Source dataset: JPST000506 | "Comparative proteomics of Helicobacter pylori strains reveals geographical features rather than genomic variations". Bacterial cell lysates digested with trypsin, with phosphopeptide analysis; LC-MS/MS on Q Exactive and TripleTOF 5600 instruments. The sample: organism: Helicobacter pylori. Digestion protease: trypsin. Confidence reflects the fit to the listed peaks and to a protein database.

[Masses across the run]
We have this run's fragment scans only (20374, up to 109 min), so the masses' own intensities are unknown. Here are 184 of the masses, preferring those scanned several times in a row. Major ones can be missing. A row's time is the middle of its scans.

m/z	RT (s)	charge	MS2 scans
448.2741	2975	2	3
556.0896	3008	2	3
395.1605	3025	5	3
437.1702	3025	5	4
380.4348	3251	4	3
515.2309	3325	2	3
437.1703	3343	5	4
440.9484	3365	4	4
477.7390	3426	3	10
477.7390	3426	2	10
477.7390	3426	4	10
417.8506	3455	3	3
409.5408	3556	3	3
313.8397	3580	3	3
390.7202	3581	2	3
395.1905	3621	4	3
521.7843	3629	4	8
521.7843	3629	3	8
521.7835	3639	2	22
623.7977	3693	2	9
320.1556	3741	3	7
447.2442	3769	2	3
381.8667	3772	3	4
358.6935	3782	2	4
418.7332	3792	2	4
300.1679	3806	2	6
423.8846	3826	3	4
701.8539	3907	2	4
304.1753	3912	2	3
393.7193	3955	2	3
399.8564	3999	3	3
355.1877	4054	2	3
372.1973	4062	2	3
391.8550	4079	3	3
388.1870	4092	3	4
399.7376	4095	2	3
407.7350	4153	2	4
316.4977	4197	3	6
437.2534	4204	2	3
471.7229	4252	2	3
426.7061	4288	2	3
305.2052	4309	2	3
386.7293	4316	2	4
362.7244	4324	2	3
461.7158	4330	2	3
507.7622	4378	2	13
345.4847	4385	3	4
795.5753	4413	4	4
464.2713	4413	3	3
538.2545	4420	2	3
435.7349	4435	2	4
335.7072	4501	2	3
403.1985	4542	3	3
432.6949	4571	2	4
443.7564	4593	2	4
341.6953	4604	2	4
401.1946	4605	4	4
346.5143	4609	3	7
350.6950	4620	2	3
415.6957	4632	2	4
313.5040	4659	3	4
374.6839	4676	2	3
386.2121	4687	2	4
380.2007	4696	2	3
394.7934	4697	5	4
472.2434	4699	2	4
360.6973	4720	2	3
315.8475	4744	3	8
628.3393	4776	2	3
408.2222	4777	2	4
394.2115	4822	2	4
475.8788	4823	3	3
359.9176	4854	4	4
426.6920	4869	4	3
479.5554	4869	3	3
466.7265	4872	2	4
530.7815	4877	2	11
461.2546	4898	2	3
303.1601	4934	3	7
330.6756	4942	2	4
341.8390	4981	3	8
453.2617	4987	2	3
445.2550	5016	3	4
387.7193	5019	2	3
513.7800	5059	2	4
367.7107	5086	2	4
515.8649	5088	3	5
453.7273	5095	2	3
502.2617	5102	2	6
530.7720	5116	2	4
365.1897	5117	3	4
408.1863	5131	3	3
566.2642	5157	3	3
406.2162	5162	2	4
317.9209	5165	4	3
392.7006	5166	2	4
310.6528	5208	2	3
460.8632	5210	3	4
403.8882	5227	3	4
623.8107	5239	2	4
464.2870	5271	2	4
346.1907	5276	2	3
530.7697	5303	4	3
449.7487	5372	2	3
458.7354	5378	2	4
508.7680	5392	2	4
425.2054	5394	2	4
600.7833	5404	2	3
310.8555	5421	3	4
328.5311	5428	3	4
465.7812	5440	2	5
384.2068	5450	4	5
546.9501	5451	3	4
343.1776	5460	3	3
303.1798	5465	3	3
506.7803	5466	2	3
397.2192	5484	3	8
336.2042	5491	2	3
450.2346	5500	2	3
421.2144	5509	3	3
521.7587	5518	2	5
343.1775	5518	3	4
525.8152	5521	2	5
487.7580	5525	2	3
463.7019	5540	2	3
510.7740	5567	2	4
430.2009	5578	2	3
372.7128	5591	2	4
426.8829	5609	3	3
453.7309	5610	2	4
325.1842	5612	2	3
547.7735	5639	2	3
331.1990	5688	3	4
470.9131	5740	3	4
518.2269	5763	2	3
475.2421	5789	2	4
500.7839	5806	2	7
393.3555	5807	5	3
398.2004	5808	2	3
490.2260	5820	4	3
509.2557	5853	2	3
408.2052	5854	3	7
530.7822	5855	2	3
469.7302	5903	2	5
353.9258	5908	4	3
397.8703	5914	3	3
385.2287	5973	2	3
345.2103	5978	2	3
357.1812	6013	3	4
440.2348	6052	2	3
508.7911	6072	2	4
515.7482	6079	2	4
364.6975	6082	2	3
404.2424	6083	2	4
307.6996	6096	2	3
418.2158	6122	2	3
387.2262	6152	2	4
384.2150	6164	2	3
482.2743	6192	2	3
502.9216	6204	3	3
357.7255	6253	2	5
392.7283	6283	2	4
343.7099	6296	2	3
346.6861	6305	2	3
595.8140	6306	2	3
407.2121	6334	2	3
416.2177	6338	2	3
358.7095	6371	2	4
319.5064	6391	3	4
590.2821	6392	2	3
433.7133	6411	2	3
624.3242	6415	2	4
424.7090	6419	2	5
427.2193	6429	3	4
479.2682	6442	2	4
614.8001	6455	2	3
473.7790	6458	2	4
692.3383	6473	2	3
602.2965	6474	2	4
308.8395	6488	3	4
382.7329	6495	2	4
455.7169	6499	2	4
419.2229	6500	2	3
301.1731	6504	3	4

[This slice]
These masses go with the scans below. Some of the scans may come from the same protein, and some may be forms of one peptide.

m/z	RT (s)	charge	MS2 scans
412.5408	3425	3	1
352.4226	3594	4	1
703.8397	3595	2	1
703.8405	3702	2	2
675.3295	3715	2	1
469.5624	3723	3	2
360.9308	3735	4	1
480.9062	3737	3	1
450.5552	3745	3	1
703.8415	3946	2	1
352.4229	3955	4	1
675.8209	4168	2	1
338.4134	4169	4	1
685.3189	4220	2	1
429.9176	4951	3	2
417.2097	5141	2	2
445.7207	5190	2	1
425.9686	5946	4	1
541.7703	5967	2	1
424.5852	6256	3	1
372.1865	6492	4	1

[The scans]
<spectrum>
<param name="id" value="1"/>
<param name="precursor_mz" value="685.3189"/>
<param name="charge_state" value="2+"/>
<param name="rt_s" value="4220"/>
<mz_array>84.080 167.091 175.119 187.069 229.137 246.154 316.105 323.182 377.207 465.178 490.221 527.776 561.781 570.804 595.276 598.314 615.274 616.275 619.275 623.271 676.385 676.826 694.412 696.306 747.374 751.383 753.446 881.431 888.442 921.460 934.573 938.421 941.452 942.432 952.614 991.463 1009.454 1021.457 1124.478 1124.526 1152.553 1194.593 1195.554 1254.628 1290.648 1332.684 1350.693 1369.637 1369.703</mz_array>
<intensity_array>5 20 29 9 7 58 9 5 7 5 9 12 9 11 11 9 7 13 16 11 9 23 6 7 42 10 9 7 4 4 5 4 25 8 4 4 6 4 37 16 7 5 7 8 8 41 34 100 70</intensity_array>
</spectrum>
Interpretation: DAELH(cam)KEEDAR
Probability correct: 75%
Other candidates: another sequence or form (25%)
From: a variant or close relative of Chaperone protein DnaK (dnaK, P55994), if the peptide is right
Fragment ions: 84.080: immonium K-NH3; 175.119: y1+; 187.069: b2+; 246.154: y2+; 490.221: y4+; 527.776: y8++; 619.275: y5+; 623.271: b5+; 747.374: y6+; 751.383: b6+; 941.452: y7+; 991.463: b8-H2O+; 1009.454: b8+; 1124.478: b9+; 1254.628: y10+; 1369.637: precursor+

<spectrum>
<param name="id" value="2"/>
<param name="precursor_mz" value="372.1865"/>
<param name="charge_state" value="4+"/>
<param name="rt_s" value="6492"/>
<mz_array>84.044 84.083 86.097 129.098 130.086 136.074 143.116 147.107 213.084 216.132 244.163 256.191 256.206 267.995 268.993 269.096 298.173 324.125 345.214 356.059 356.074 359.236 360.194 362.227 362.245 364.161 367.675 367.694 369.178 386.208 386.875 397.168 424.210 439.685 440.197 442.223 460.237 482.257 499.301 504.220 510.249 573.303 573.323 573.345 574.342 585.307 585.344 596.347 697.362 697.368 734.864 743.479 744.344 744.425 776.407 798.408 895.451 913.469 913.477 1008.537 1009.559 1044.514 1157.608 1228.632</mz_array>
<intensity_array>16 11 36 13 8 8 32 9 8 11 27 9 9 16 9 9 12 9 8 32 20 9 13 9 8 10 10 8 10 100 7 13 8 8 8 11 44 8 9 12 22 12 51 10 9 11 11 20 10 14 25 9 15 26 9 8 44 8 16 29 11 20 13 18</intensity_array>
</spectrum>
Interpretation: QEALMHADEVSKK
Probability correct: 95%
Other candidates: none found
From: SPOR domain-containing protein (F7218_00255, A0A7K1NY59)
Fragment ions: 84.044: immonium E-H2O; 86.097: immonium L/I; 130.086: y1-NH3+; 345.214: y3-NH3+; 362.245: y3+; 367.694: precursor-H2O++++; 442.223: b4+; 504.220: b9-H2O++; 573.323: y5-NH3+; 776.407: y7+; 895.451: y8-H2O+; 913.477: y8+; 1044.514: y9+; 1157.608: y10+; 1228.632: y11+

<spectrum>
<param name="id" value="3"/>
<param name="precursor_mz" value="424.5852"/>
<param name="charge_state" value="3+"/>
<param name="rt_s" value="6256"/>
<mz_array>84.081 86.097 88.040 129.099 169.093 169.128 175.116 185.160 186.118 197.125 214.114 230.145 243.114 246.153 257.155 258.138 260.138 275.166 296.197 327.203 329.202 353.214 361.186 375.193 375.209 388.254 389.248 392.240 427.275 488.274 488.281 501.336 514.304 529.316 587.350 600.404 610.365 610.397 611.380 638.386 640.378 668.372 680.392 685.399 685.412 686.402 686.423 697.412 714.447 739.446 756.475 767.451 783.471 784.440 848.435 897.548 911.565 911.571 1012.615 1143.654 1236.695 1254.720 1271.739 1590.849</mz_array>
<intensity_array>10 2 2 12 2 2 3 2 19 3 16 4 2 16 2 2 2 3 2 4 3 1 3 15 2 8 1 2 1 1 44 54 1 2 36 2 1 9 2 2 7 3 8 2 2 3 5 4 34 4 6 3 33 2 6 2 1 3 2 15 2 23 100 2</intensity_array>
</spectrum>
Interpretation: KMTKPVVIEAR
Probability correct: 99%
Other candidates: none found
From: SPOR domain-containing protein (F7218_00255, A0A7K1NY59)
Fragment ions: 84.081: immonium K-NH3; 86.097: immonium L/I; 175.116: y1+; 243.114: b2-NH3+; 246.153: y2+; 260.138: b2+; 296.197: internal PVV; 327.203: internal TKP; 361.186: b3+; 375.193: y3+; 392.240: y7++; 488.281: y4+; 587.350: y5+; 668.372: b6-NH3+; 685.412: b6+; 686.423: y6+; 767.451: b7-NH3+; 783.471: y7+; 897.548: b8+; 911.565: y8+; 1012.615: y9+; 1143.654: y10+; 1271.739: precursor+

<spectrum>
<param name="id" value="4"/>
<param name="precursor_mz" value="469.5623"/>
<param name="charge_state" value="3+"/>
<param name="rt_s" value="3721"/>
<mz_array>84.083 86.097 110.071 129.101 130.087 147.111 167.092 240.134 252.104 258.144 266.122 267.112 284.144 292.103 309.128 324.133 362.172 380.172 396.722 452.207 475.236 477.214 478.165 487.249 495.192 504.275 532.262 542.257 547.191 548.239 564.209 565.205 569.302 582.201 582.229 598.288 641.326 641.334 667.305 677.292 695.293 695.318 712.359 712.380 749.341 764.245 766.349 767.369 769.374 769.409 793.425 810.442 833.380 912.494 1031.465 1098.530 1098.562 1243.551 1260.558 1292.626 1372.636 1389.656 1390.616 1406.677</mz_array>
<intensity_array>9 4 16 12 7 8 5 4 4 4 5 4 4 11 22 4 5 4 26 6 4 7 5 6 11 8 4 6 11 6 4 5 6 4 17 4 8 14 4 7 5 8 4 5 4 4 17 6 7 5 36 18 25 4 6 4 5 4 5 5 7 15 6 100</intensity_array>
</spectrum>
Interpretation: (cam)-NHADSLAHQTQK
Probability correct: 70%
Other candidates: NH(cam)ADSLAHQTQK (20%)
Localization is not certain.
From: Chaperone protein DnaK (dnaK, P55994)
Fragment ions (top candidate): 86.097: immonium L/I; 110.071: immonium H; 129.101: y1-H2O+; 130.087: y1-NH3+; 147.111: y1+; 258.144: y2-NH3+; 292.103: b2-NH3+; 309.128: b2+; 324.133: internal HAD; 380.172: b3+; 452.207: b8++; 478.165: b4-NH3+; 487.249: y4-NH3+; 495.192: b4+; 504.275: y4+; 564.209: b5-H2O+; 565.205: b5-NH3+; 582.229: b5+; 641.334: y5+; 677.292: b6-H2O+; 695.318: b6+; 712.380: y6+; 766.349: b7+; 912.494: y8+; 1031.465: b9+; 1098.562: y10+; 1243.551: b11-NH3+; 1260.558: b11+; 1406.677: precursor+

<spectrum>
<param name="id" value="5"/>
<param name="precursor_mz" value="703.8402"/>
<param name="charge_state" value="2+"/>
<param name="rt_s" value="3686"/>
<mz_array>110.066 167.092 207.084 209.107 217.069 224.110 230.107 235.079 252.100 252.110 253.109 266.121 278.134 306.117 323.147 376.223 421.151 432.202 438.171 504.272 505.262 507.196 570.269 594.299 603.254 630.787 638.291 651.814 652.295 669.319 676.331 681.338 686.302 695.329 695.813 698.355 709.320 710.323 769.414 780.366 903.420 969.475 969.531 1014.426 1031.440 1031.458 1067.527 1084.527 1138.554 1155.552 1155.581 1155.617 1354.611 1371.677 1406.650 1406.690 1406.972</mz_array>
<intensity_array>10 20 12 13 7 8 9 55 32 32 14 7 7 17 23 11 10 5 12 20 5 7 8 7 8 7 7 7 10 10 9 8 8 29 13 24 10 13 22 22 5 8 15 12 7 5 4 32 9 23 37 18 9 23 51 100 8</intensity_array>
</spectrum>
Interpretation: NHADSLAH(cam)QTQK
Probability correct: 90%
Other candidates: none found
From: Chaperone protein DnaK (dnaK, P55994)
Fragment ions: 224.110: a2+; 235.079: b2-NH3+; 252.110: b2+; 306.117: b3-NH3+; 323.147: b3+; 376.223: y3+; 421.151: b4-NH3+; 438.171: b4+; 504.272: y4+; 507.196: b5-H2O+; 630.787: b11++; 638.291: b6+; 681.338: y5-NH3+; 695.329: precursor-NH3++; 698.355: y5+; 709.320: b7+; 903.420: b8+; 1014.426: b9-NH3+; 1031.458: b9+; 1067.527: y9-NH3+; 1084.527: y9+; 1138.554: y10-NH3+; 1155.581: y10+

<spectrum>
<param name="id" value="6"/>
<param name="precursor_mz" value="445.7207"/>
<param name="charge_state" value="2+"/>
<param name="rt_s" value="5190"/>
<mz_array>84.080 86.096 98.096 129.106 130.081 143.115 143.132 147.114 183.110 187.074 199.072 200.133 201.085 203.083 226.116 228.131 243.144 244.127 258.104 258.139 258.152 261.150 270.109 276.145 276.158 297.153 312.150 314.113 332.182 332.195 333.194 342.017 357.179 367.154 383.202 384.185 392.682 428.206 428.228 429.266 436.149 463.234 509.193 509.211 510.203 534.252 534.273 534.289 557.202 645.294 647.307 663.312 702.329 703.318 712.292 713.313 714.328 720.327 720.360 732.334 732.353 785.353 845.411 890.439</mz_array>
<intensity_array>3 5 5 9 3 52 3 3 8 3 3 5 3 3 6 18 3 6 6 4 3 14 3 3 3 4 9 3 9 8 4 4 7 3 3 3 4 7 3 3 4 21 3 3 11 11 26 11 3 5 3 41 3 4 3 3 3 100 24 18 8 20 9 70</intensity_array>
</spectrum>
Interpretation: (cam)-LGEAMANK
Probability correct: 85%
Other candidates: another sequence or form (15%)
From: Chaperone protein DnaK (dnaK, P55994)
Fragment ions: 84.080: immonium K-NH3; 86.096: immonium L/I; 143.115: a1+; 147.114: y1+; 187.074: internal GE; 203.083: internal AM; 228.131: b2+; 243.144: y2-H2O+; 244.127: y2-NH3+; 332.195: y3+; 357.179: b3+; 428.206: b4+; 463.234: y4+; 534.273: y5+; 645.294: y6-H2O+; 663.312: y6+; 702.329: y7-H2O+; 703.318: y7-NH3+; 720.327: y7+; 890.439: precursor+

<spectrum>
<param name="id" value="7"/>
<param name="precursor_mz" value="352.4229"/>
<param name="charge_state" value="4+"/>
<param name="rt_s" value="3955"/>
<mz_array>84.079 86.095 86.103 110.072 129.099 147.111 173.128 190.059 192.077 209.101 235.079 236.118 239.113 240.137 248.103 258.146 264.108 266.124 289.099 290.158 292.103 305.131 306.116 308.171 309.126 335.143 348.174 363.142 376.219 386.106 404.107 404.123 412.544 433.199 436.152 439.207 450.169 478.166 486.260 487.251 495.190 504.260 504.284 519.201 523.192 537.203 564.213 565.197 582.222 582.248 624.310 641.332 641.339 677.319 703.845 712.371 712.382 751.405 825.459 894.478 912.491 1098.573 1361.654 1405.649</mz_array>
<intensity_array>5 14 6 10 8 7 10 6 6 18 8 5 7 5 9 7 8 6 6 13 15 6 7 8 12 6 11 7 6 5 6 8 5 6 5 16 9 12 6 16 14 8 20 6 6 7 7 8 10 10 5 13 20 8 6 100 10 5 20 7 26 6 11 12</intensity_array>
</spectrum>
Interpretation: NH(cam)ADSLAHQTQK
Probability correct: 50%
Other candidates: (cam)-NHADSLAHQTQK (35%); another sequence or form (15%)
Localization is not certain.
From: Chaperone protein DnaK (dnaK, P55994)
Fragment ions (top candidate): 86.095: immonium L/I; 110.072: immonium H; 147.111: y1+; 209.101: internal AH; 248.103: b4++; 258.146: y2-NH3+; 266.124: internal H(cam)A; 292.103: b2-NH3+; 309.126: b2+; 348.174: precursor-NH3++++; 363.142: b3-NH3+; 376.219: y3+; 478.166: b4-NH3+; 486.260: y4-H2O+; 487.251: y4-NH3+; 495.190: b4+; 504.284: y4+; 564.213: b5-H2O+; 565.197: b5-NH3+; 582.222: b5+; 624.310: y5-NH3+; 641.339: y5+; 703.845: precursor++; 712.371: y6+; 825.459: y7+; 894.478: y8-H2O+; 912.491: y8+; 1098.573: y10+

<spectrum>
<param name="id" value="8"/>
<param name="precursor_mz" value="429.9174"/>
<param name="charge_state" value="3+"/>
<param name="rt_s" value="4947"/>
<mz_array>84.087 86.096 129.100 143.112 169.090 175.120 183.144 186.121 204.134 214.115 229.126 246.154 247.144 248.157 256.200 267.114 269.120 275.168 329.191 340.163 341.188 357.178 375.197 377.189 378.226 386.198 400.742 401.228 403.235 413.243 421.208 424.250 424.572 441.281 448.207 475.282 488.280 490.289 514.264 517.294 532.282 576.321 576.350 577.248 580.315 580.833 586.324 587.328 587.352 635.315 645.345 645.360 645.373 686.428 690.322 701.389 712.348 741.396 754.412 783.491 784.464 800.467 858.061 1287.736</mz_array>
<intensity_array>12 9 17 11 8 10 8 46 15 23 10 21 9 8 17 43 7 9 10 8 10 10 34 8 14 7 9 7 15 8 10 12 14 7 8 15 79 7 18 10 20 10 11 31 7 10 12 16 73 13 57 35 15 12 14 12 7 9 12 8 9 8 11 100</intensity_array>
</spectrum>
Compared with scan 3, the neutral mass is about 16.00 Da heavier. Shared peaks include that scan's y1+, y2+, y3+, y4+, y5+ and y6+. Shifted by that mass: that scan's b3+ to 377.189.
Interpretation: KM(ox)TKPVVIEAR
Probability correct: 99%
Other candidates: none found
From: SPOR domain-containing protein (F7218_00255, A0A7K1NY59)
Fragment ions: 86.096: immonium L/I; 175.120: y1+; 229.126: y2-NH3+; 246.154: y2+; 375.197: y3+; 377.189: b3+; 400.742: b7++; 424.250: precursor-NH3+++; 441.281: b4-CH4SO+; 488.280: y4+; 587.352: y5+; 686.428: y6+; 701.389: b6+; 800.467: b7+; 1287.736: precursor+

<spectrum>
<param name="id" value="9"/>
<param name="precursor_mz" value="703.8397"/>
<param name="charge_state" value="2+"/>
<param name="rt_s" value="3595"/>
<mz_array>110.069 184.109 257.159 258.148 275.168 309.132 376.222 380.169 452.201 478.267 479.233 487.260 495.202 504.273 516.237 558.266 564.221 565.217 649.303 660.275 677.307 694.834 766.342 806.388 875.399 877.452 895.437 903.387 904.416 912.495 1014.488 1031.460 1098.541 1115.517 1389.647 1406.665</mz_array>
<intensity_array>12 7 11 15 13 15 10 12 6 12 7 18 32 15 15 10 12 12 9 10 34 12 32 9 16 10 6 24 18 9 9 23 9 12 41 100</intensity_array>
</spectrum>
Same precursor as scan 5, but 2 min earlier. A modification may sit on another residue here, which would move the fragments between the two sites. The peaks in common include that scan's b9+, y3+ and y4+.
Interpretation: (cam)-NHADSLAHQTQK
Probability correct: 65%
Other candidates: NH(cam)ADSLAHQTQK (10%); another sequence or form (25%)
Localization is not certain.
From: Chaperone protein DnaK (dnaK, P55994), if the peptide is right
Fragment ions (top candidate): 110.069: immonium H; 257.159: y2-H2O+; 258.148: y2-NH3+; 275.168: y2+; 309.132: b2+; 376.222: y3+; 380.169: b3+; 452.201: b8++; 487.260: y4-NH3+; 495.202: b4+; 504.273: y4+; 516.237: b9++; 564.221: b5-H2O+; 677.307: b6-H2O+; 694.834: precursor-H2O++; 766.342: b7+; 912.495: y8+; 1031.460: b9+; 1098.541: y10+; 1406.665: precursor+

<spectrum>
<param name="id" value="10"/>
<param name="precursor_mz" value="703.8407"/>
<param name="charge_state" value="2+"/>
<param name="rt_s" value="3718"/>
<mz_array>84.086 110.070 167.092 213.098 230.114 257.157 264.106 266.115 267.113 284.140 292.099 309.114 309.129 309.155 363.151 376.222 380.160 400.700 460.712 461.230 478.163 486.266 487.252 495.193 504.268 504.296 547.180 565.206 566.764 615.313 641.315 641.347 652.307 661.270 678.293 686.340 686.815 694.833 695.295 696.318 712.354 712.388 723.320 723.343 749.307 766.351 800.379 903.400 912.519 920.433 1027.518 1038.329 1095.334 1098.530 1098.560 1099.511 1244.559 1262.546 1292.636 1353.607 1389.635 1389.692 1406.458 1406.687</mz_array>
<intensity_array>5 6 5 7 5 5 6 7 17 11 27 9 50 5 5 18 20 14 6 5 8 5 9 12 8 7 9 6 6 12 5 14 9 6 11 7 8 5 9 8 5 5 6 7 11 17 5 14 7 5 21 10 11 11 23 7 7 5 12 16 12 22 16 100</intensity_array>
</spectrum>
Same precursor as scan 5. A modification may sit on another residue here, which would move the fragments between the two sites. The peaks in common include scan 5's b8+, y3+ and y4+.
Interpretation: NH(cam)ADSLAHQTQK
Probability correct: 70%
Other candidates: (cam)-NHADSLAHQTQK (15%)
Localization is not certain.
From: Chaperone protein DnaK (dnaK, P55994)
Fragment ions (top candidate): 110.070: immonium H; 230.114: internal QT; 292.099: b2-NH3+; 309.129: b2+; 376.222: y3+; 380.160: b3+; 478.163: b4-NH3+; 486.266: y4-H2O+; 487.252: y4-NH3+; 495.193: b4+; 504.268: y4+; 565.206: b5-NH3+; 566.764: b10++; 641.347: y5+; 678.293: b6-NH3+; 694.833: precursor-H2O++; 712.388: y6+; 749.307: b7-NH3+; 766.351: b7+; 903.400: b8+; 1027.518: y9+; 1098.560: y10+; 1292.636: y11+; 1406.687: precursor+

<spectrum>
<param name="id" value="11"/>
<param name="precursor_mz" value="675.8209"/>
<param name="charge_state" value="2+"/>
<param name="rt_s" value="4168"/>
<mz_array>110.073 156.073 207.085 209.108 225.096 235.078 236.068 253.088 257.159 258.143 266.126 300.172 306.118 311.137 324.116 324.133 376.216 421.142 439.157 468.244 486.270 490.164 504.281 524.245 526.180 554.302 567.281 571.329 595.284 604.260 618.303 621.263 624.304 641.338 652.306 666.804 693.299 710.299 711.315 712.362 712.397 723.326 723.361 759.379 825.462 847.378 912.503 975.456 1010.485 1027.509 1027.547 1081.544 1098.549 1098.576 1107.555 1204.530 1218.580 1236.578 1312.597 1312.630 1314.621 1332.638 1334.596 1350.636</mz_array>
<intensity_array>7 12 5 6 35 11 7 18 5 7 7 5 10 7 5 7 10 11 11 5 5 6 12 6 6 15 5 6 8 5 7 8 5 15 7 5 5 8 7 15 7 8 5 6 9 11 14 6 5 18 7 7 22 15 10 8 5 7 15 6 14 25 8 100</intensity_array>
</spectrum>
Against scan 5, the neutral mass is about 56.04 Da lighter. Shared peaks include scan 5's y3+ and y4+. Shifted by that mass: that scan's b8+ to 847.378.
Interpretation: N(deam)HADSLAHQTQK
Probability correct: 99%
Other candidates: none found
From: Chaperone protein DnaK (dnaK, P55994)
Fragment ions: 110.073: immonium H; 225.096: a2+; 236.068: b2-NH3+; 253.088: b2+; 257.159: y2-H2O+; 258.143: y2-NH3+; 266.126: internal HQ; 306.118: b3-H2O+; 311.137: b6-H2O++; 324.133: b3+; 376.216: y3+; 421.142: b4-H2O+; 439.157: b4+; 486.270: y4-H2O+; 504.281: y4+; 526.180: b5+; 618.303: y11++; 621.263: b6-H2O+; 624.304: y5-NH3+; 641.338: y5+; 710.299: b7+; 712.362: y6+; 825.462: y7+; 847.378: b8+; 912.503: y8+; 1010.485: y9-NH3+; 1027.509: y9+; 1081.544: y10-NH3+; 1098.549: y10+; 1204.530: b11+; 1218.580: y11-NH3+; 1350.636: precursor+

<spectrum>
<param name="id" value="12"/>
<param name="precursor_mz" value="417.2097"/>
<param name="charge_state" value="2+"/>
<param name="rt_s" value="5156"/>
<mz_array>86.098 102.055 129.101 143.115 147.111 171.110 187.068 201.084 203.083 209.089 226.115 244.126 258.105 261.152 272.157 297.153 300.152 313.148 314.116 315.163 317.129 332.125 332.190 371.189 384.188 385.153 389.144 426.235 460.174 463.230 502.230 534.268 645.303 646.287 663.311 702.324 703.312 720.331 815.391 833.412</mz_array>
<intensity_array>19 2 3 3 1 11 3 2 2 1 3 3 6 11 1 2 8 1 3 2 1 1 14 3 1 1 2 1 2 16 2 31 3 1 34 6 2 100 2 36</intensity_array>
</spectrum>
Compared with scan 6, the neutral mass is about 57.02 Da lighter. The peaks in common include scan 6's y1+, y3+, y4+, y5+, y6+ and y7+. Shifted by that mass: that scan's b2+ to 171.110, b3+ to 300.152, b4+ to 371.189.
Interpretation: LGEAMANK
Probability correct: 99%
Other candidates: none found
From: Chaperone protein DnaK (dnaK, P55994)
Fragment ions: 86.098: immonium L/I; 102.055: immonium E; 129.101: y1-H2O+; 143.115: a2+; 147.111: y1+; 171.110: b2+; 187.068: internal GE; 201.084: internal EA; 203.083: internal AM; 244.126: y2-NH3+; 258.105: internal GEA; 261.152: y2+; 272.157: a3+; 300.152: b3+; 314.116: internal EAM-H2O; 315.163: y3-NH3+; 332.125: internal EAM; 332.190: y3+; 371.189: b4+; 389.144: internal GEAM; 463.230: y4+; 502.230: b5+; 534.268: y5+; 645.303: y6-H2O+; 646.287: y6-NH3+; 663.311: y6+; 702.324: y7-H2O+; 703.312: y7-NH3+; 720.331: y7+; 833.412: precursor+

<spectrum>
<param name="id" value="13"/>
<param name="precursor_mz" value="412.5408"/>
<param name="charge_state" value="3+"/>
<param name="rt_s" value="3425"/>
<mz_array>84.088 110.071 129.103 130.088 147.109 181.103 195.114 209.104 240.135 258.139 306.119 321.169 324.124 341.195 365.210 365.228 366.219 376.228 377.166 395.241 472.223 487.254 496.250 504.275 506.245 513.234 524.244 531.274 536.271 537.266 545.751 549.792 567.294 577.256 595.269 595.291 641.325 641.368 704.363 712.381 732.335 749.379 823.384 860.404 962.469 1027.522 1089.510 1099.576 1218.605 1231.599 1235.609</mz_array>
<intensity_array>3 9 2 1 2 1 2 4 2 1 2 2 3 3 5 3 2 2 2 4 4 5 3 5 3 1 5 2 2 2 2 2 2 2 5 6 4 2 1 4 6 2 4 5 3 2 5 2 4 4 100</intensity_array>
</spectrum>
Against scan 11, the neutral mass is about 115.03 Da lighter. Shared peaks include scan 11's y4+, y5+ and y9+. Shifted by that mass: that scan's b3+ to 209.104 (b2+ here), b4+ to 324.124 (b3+ here), b8+ to 732.335 (b7+ here), b11+ to 1089.510 (b10+ here).
Interpretation: HADSLAHQTQK
Probability correct: 99%
Other candidates: none found
From: Chaperone protein DnaK (dnaK, P55994)
Fragment ions: 110.071: immonium H; 129.103: y1-H2O+; 130.088: y1-NH3+; 209.104: b2+; 306.119: b3-H2O+; 321.169: y5++; 324.124: b3+; 472.223: b9-H2O++; 487.254: y4-NH3+; 496.250: a5+; 504.275: y4+; 506.245: b5-H2O+; 524.244: b5+; 595.291: b6+; 641.325: y5+; 712.381: y6+; 732.335: b7+; 860.404: b8+; 1027.522: y9+; 1089.510: b10+; 1235.609: precursor+

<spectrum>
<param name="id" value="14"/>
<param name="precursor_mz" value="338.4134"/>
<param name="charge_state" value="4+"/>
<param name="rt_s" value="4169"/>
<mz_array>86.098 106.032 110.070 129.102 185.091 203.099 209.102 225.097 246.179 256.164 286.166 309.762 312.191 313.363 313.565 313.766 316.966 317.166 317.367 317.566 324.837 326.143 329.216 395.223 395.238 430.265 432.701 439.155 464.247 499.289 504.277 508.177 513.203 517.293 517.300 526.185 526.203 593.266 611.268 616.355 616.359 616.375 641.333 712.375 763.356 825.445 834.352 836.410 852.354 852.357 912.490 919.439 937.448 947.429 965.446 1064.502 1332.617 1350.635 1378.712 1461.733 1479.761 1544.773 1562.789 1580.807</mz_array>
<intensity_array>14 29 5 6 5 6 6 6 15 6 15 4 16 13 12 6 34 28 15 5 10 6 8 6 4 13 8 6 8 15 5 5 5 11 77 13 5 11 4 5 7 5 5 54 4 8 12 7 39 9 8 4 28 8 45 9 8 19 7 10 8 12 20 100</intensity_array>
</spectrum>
Same neutral mass as scan 11, at another charge and at about the same time. The peaks in common include that scan's b4+, b5+, y4+, y5+, y6+, y7+ and y8+.
Interpretation: N(deam)HADSLAHQTQK
Probability correct: 60%
Other candidates: another sequence or form (40%)
From: Chaperone protein DnaK (dnaK, P55994), if the peptide is right
Fragment ions: 86.098: immonium L/I; 110.070: immonium H; 129.102: y1-H2O+; 225.097: a2+; 439.155: b4+; 504.277: y4+; 508.177: b5-H2O+; 526.185: b5+; 641.333: y5+; 712.375: y6+; 825.445: y7+; 912.490: y8+; 1350.635: precursor+

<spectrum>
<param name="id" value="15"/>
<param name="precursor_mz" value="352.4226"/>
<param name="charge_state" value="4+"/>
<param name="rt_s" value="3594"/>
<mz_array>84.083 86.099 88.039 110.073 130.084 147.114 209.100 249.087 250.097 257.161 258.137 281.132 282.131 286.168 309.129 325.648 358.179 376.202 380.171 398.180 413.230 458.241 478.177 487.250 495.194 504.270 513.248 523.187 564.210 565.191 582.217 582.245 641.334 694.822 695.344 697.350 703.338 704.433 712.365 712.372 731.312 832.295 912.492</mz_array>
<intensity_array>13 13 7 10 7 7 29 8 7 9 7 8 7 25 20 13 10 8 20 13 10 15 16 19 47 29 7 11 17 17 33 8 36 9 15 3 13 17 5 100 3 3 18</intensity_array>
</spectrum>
Against scan 11, this peptide measures about 56.03 Da heavier. The peaks in common include that scan's y4+, y5+, y6+ and y8+. Shifted by that mass: scan 11's b2+ to 309.129, b3+ to 380.171, b4+ to 495.194, b5+ to 582.217.
Interpretation: (cam)-NHADSLAHQTQK
Probability correct: 55%
Other candidates: NH(cam)ADSLAHQTQK (15%); another sequence or form (30%)
Localization is not certain.
From: Chaperone protein DnaK (dnaK, P55994), if the peptide is right
Fragment ions (top candidate): 86.099: immonium L/I; 88.039: immonium D; 110.073: immonium H; 130.084: y1-NH3+; 147.114: y1+; 209.100: internal HA; 257.161: y2-H2O+; 281.132: a2+; 309.129: b2+; 380.171: b3+; 413.230: y7++; 478.177: b4-NH3+; 487.250: y4-NH3+; 495.194: b4+; 504.270: y4+; 564.210: b5-H2O+; 565.191: b5-NH3+; 582.217: b5+; 641.334: y5+; 695.344: y6-NH3+; 712.372: y6+; 912.492: y8+

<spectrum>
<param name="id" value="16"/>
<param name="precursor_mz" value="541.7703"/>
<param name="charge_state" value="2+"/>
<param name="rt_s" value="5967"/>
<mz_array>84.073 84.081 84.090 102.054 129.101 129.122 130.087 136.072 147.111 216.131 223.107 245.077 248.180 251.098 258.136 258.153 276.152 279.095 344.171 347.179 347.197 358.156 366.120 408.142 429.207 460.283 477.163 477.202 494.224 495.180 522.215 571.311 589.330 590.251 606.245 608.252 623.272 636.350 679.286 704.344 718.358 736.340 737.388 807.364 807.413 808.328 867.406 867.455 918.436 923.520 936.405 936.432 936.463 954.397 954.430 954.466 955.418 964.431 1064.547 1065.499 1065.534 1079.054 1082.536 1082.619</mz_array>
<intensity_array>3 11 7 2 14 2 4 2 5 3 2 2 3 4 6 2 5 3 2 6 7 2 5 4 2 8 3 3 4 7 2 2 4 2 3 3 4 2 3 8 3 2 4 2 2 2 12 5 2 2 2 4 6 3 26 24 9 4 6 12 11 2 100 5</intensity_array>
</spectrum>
Interpretation: KSYDEIAEK
Probability correct: 99%
Other candidates: none found
From: DNA-directed RNA polymerase subunit alpha (rpoA, Q9ZJT5)
Fragment ions: 84.081: immonium K-NH3; 102.054: immonium E; 129.101: y1-H2O+; 130.087: y1-NH3+; 147.111: y1+; 216.131: b2+; 276.152: y2+; 347.197: y3+; 460.283: y4+; 477.202: b4-NH3+; 494.224: b4+; 571.311: y5-H2O+; 589.330: y5+; 606.245: b5-NH3+; 623.272: b5+; 704.344: y6+; 736.340: b6+; 867.406: y7+; 918.436: b8-H2O+; 936.432: b8+; 954.430: y8+; 1082.536: precursor+

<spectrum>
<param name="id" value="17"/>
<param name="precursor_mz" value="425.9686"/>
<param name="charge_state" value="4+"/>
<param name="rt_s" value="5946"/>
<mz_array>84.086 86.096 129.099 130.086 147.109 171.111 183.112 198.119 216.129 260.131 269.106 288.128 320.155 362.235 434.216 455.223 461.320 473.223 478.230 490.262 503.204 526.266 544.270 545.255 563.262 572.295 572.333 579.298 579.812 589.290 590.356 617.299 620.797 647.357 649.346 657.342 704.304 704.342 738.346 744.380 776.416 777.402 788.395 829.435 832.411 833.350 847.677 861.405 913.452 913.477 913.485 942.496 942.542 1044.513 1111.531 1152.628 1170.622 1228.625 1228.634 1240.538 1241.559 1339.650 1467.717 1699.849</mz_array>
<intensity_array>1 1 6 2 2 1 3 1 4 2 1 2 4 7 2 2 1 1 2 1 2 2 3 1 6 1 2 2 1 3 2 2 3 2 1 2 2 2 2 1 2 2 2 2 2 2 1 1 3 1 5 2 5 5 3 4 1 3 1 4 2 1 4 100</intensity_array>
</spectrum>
Against scan 2, the neutral mass is about 215.13 Da heavier. Shared peaks include scan 2's y3+, y7+, y8+, y9+ and y11+.
Interpretation: SKQEALMHADEVSKK
Probability correct: 99%
Other candidates: none found
From: SPOR domain-containing protein (F7218_00255, A0A7K1NY59)
Fragment ions: 86.096: immonium L/I; 130.086: y1-NH3+; 362.235: y3+; 455.223: b4-H2O+; 526.266: b5-H2O+; 544.270: b5+; 572.333: y5-H2O+; 579.298: y10++; 590.356: y5+; 776.416: y7+; 788.395: b7+; 913.477: y8+; 1044.513: y9+; 1111.531: b10+; 1228.634: y11+; 1339.650: b12+; 1467.717: y13-H2O+

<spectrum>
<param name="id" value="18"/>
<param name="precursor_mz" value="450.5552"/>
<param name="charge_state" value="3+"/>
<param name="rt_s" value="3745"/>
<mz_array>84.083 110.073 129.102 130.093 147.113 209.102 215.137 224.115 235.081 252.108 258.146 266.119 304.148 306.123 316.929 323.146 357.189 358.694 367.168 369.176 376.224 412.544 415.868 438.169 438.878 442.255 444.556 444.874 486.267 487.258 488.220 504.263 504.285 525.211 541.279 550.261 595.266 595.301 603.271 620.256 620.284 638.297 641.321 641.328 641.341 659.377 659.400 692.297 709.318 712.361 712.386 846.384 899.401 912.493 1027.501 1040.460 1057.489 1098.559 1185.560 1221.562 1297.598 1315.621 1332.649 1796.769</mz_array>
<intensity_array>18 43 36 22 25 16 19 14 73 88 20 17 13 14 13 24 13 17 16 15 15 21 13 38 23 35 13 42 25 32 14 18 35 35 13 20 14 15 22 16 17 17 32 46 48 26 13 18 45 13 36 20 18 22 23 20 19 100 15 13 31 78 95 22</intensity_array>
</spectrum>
Relative to scan 5, this peptide measures about 57.02 Da lighter. Shared peaks include that scan's b2+, b3+, b4+, b6+, b7+ and y3+. Shifted by that mass: scan 5's b8+ to 846.384, y5+ to 641.341, y9+ to 1027.501, y10+ to 1098.559.
Interpretation: NHADSLAHQTQK
Probability correct: 99%
Other candidates: none found
From: Chaperone protein DnaK (dnaK, P55994)
Fragment ions: 110.073: immonium H; 129.102: y1-H2O+; 147.113: y1+; 209.102: internal HA; 224.115: a2+; 235.081: b2-NH3+; 252.108: b2+; 258.146: y2-NH3+; 306.123: b3-NH3+; 323.146: b3+; 376.224: y3+; 412.544: y11+++; 438.169: b4+; 444.556: precursor-H2O+++; 444.874: precursor-NH3+++; 486.267: y4-H2O+; 487.258: y4-NH3+; 504.285: y4+; 525.211: b5+; 620.284: b6-H2O+; 638.297: b6+; 641.341: y5+; 692.297: b7-NH3+; 709.318: b7+; 712.361: y6+; 846.384: b8+; 912.493: y8+; 1027.501: y9+; 1057.489: b10-H2O+; 1098.559: y10+; 1185.560: b11-H2O+

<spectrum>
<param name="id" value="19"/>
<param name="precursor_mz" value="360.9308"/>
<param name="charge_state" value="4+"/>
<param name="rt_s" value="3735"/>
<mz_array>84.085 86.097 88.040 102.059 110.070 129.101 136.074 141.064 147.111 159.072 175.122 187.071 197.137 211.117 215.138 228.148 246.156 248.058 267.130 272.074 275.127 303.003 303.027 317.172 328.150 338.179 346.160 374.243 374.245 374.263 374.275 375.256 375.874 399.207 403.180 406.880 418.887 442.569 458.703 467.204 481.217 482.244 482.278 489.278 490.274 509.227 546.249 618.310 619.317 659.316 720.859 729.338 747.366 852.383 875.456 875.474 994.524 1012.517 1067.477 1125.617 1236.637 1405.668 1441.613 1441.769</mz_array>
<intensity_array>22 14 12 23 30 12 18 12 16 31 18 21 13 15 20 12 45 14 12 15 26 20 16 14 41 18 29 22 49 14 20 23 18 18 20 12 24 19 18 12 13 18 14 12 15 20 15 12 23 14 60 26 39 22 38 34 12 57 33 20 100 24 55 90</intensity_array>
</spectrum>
Interpretation: DAELHKEEDARK
Probability correct: 99%
Other candidates: none found
From: a variant or close relative of Chaperone protein DnaK (dnaK, P55994)
Fragment ions: 86.097: immonium L/I; 88.040: a1+; 110.070: immonium H; 129.101: y1-H2O+; 147.111: y1+; 187.071: b2+; 338.179: y8+++; 374.245: y3+; 375.874: y9+++; 418.887: y10+++; 442.569: y11+++; 489.278: y4+; 618.310: y5+; 619.317: y10-NH3++; 720.859: precursor++; 747.366: y6+; 875.456: y7+; 994.524: y8-H2O+; 1012.517: y8+; 1067.477: b9+; 1125.617: y9+; 1236.637: y10-H2O+

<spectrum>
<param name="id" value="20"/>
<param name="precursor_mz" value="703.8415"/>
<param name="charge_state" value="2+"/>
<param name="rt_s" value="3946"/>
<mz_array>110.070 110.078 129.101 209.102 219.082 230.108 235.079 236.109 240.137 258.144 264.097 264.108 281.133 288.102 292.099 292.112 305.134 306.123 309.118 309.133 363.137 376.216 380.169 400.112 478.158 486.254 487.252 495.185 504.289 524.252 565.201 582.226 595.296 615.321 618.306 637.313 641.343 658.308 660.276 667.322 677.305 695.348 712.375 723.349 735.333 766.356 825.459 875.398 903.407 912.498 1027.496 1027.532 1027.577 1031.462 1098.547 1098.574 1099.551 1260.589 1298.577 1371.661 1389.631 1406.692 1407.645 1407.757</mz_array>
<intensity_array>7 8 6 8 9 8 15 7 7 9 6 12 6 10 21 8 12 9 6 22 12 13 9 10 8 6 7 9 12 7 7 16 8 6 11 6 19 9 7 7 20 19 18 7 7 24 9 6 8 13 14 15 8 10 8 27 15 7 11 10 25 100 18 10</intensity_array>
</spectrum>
The same precursor as scan 5, but 4 min later. A modification may sit on another residue here, which would move the fragments between the two sites. Recurring here: that scan's b8+, b9+ and y3+.
Interpretation: (cam)-NHADSLAHQTQK
Probability correct: 85%
Other candidates: another sequence or form (15%)
From: Chaperone protein DnaK (dnaK, P55994)
Fragment ions: 110.070: immonium H; 129.101: y1-H2O+; 209.102: internal HA; 258.144: y2-NH3+; 281.133: a2+; 292.099: b2-NH3+; 309.133: b2+; 363.137: b3-NH3+; 376.216: y3+; 380.169: b3+; 487.252: y4-NH3+; 495.185: b4+; 565.201: b5-NH3+; 582.226: b5+; 618.306: y11++; 641.343: y5+; 677.305: b6-H2O+; 695.348: y6-NH3+; 712.375: y6+; 766.356: b7+; 825.459: y7+; 903.407: b8+; 912.498: y8+; 1027.532: y9+; 1031.462: b9+; 1098.547: y10+; 1260.589: b11+

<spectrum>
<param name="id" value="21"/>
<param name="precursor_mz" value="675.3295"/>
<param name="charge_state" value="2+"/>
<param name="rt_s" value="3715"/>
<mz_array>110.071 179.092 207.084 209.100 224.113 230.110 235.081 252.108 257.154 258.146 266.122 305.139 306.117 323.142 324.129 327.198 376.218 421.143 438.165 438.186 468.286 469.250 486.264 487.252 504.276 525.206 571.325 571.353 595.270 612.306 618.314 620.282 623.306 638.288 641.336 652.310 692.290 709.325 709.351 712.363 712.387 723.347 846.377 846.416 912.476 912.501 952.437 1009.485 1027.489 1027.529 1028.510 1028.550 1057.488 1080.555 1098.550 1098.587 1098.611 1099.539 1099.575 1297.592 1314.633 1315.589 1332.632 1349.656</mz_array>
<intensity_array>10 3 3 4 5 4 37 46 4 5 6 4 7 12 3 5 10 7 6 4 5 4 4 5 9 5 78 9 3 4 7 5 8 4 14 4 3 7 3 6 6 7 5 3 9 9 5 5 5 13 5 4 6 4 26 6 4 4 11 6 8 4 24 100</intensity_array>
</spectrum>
Same neutral mass as scan 18, at another charge. The peaks in common include that scan's b7+, b8+, y3+, y4+, y5+, y6+, y8+ and y10+.
Interpretation: NHADSLAHQTQK
Probability correct: 99%
Other candidates: none found
From: Chaperone protein DnaK (dnaK, P55994)
Fragment ions: 110.071: immonium H; 224.113: a2+; 235.081: b2-NH3+; 252.108: b2+; 258.146: y2-NH3+; 266.122: internal HQ; 305.139: b3-H2O+; 306.117: b3-NH3+; 323.142: b3+; 324.129: internal HAD; 376.218: y3+; 421.143: b4-NH3+; 438.165: b4+; 486.264: y4-H2O+; 487.252: y4-NH3+; 504.276: y4+; 525.206: b5+; 618.314: y11++; 620.282: b6-H2O+; 638.288: b6+; 641.336: y5+; 692.290: b7-NH3+; 709.325: b7+; 712.363: y6+; 846.377: b8+; 912.501: y8+; 1027.529: y9+; 1057.488: b10-H2O+; 1080.555: y10-H2O+; 1098.550: y10+; 1349.656: precursor+

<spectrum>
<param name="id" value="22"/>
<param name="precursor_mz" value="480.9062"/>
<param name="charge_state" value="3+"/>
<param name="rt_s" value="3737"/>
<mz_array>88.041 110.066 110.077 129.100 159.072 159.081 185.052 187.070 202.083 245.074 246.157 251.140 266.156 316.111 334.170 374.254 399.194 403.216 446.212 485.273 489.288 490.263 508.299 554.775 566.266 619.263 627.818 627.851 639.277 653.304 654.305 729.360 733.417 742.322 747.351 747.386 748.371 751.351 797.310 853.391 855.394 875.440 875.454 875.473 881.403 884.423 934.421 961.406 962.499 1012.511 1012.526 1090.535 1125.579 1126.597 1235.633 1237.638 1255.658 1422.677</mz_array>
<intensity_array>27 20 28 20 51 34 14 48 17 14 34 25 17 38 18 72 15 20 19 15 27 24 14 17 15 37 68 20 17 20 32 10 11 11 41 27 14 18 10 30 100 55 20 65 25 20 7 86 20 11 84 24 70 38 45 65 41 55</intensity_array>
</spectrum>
Same neutral mass as scan 19, at another charge and at about the same time. Shared peaks include scan 19's b2+, y3+, y6+, y7+ and y8+.
Interpretation: DAELHKEEDARK
Probability correct: 99%
Other candidates: none found
From: a variant or close relative of Chaperone protein DnaK (dnaK, P55994)
Fragment ions: 129.100: y1-H2O+; 159.072: a2+; 187.070: b2+; 316.111: b3+; 374.254: y3+; 554.775: y9-NH3++; 566.266: b5+; 627.818: y10++; 639.277: b11-NH3++; 729.360: y6-H2O+; 747.351: y6+; 875.454: y7+; 934.421: b8-H2O+; 1012.511: y8+; 1125.579: y9+; 1237.638: y10-NH3+

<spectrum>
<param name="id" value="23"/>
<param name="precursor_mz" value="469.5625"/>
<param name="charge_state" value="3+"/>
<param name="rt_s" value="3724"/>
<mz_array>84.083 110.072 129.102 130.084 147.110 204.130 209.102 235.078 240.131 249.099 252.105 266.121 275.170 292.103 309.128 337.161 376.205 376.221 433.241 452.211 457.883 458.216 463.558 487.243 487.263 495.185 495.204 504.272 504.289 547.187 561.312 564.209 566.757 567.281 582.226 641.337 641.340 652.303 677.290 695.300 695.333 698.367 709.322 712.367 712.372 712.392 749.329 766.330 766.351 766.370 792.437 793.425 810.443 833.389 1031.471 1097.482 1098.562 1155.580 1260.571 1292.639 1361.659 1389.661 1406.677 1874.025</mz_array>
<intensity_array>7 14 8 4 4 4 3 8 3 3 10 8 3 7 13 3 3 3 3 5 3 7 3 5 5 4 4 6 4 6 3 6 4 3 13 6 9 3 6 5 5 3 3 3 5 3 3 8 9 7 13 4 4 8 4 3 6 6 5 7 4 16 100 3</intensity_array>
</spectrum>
Interpretation: NH(cam)ADSLAHQTQK
Probability correct: 45%
Other candidates: (cam)-NHADSLAHQTQK (30%); another sequence or form (25%)
Localization is not certain.
From: Chaperone protein DnaK (dnaK, P55994), if the peptide is right
Fragment ions (top candidate): 110.072: immonium H; 129.102: y1-H2O+; 130.084: y1-NH3+; 147.110: y1+; 275.170: y2+; 292.103: b2-NH3+; 309.128: b2+; 337.161: internal AHQ; 376.221: y3+; 452.211: b8++; 463.558: precursor-H2O+++; 487.243: y4-NH3+; 495.185: b4+; 504.272: y4+; 564.209: b5-H2O+; 566.757: b10++; 582.226: b5+; 641.337: y5+; 677.290: b6-H2O+; 695.300: b6+; 712.372: y6+; 749.329: b7-NH3+; 766.351: b7+; 1031.471: b9+; 1098.562: y10+; 1260.571: b11+; 1292.639: y11+; 1406.677: precursor+

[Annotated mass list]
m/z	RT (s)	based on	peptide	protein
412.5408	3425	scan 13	HADSLAHQTQK	dnaK
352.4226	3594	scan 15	(cam)-NHADSLAHQTQK (uncertain)	dnaK, if the peptide is right
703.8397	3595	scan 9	(cam)-NHADSLAHQTQK (uncertain)	dnaK, if the peptide is right
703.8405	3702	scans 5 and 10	NHADSLAH(cam)QTQK	dnaK
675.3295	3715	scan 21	NHADSLAHQTQK	dnaK
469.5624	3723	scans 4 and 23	(cam)-NHADSLAHQTQK (site uncertain)	dnaK
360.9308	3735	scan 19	DAELHKEEDARK	a variant or close relative of dnaK
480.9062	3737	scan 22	DAELHKEEDARK	a variant or close relative of dnaK
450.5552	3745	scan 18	NHADSLAHQTQK	dnaK
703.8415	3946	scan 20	(cam)-NHADSLAHQTQK	dnaK
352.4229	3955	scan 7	NH(cam)ADSLAHQTQK (site uncertain)	dnaK
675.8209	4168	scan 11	N(deam)HADSLAHQTQK	dnaK
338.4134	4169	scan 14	N(deam)HADSLAHQTQK (uncertain)	dnaK, if the peptide is right
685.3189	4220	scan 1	DAELH(cam)KEEDAR (uncertain)	a variant or close relative of dnaK, if the peptide is right
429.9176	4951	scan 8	KM(ox)TKPVVIEAR	SPOR domain-containing protein (A0A7K1NY59)
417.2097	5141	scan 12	LGEAMANK	dnaK
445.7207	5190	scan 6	(cam)-LGEAMANK	dnaK
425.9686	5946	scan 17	SKQEALMHADEVSKK	SPOR domain-containing protein (A0A7K1NY59)
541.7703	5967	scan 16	KSYDEIAEK	rpoA
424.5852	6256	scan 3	KMTKPVVIEAR	SPOR domain-containing protein (A0A7K1NY59)
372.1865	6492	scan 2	QEALMHADEVSKK	SPOR domain-containing protein (A0A7K1NY59)

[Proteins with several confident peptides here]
- Scans 2, 3, 8 and 17: 3 peptides of SPOR domain-containing protein (F7218_00255, A0A7K1NY59). These scans cover residues 245-269 of its 269 residues.
- Scans 4, 5, 6, 7, 10, 11, 12, 13, 18, 19, 20, 21 and 22: 4 peptides of Chaperone protein DnaK (dnaK, P55994) or of its close relatives. Scans 1, 9, 14, 15 and 23 may belong here too.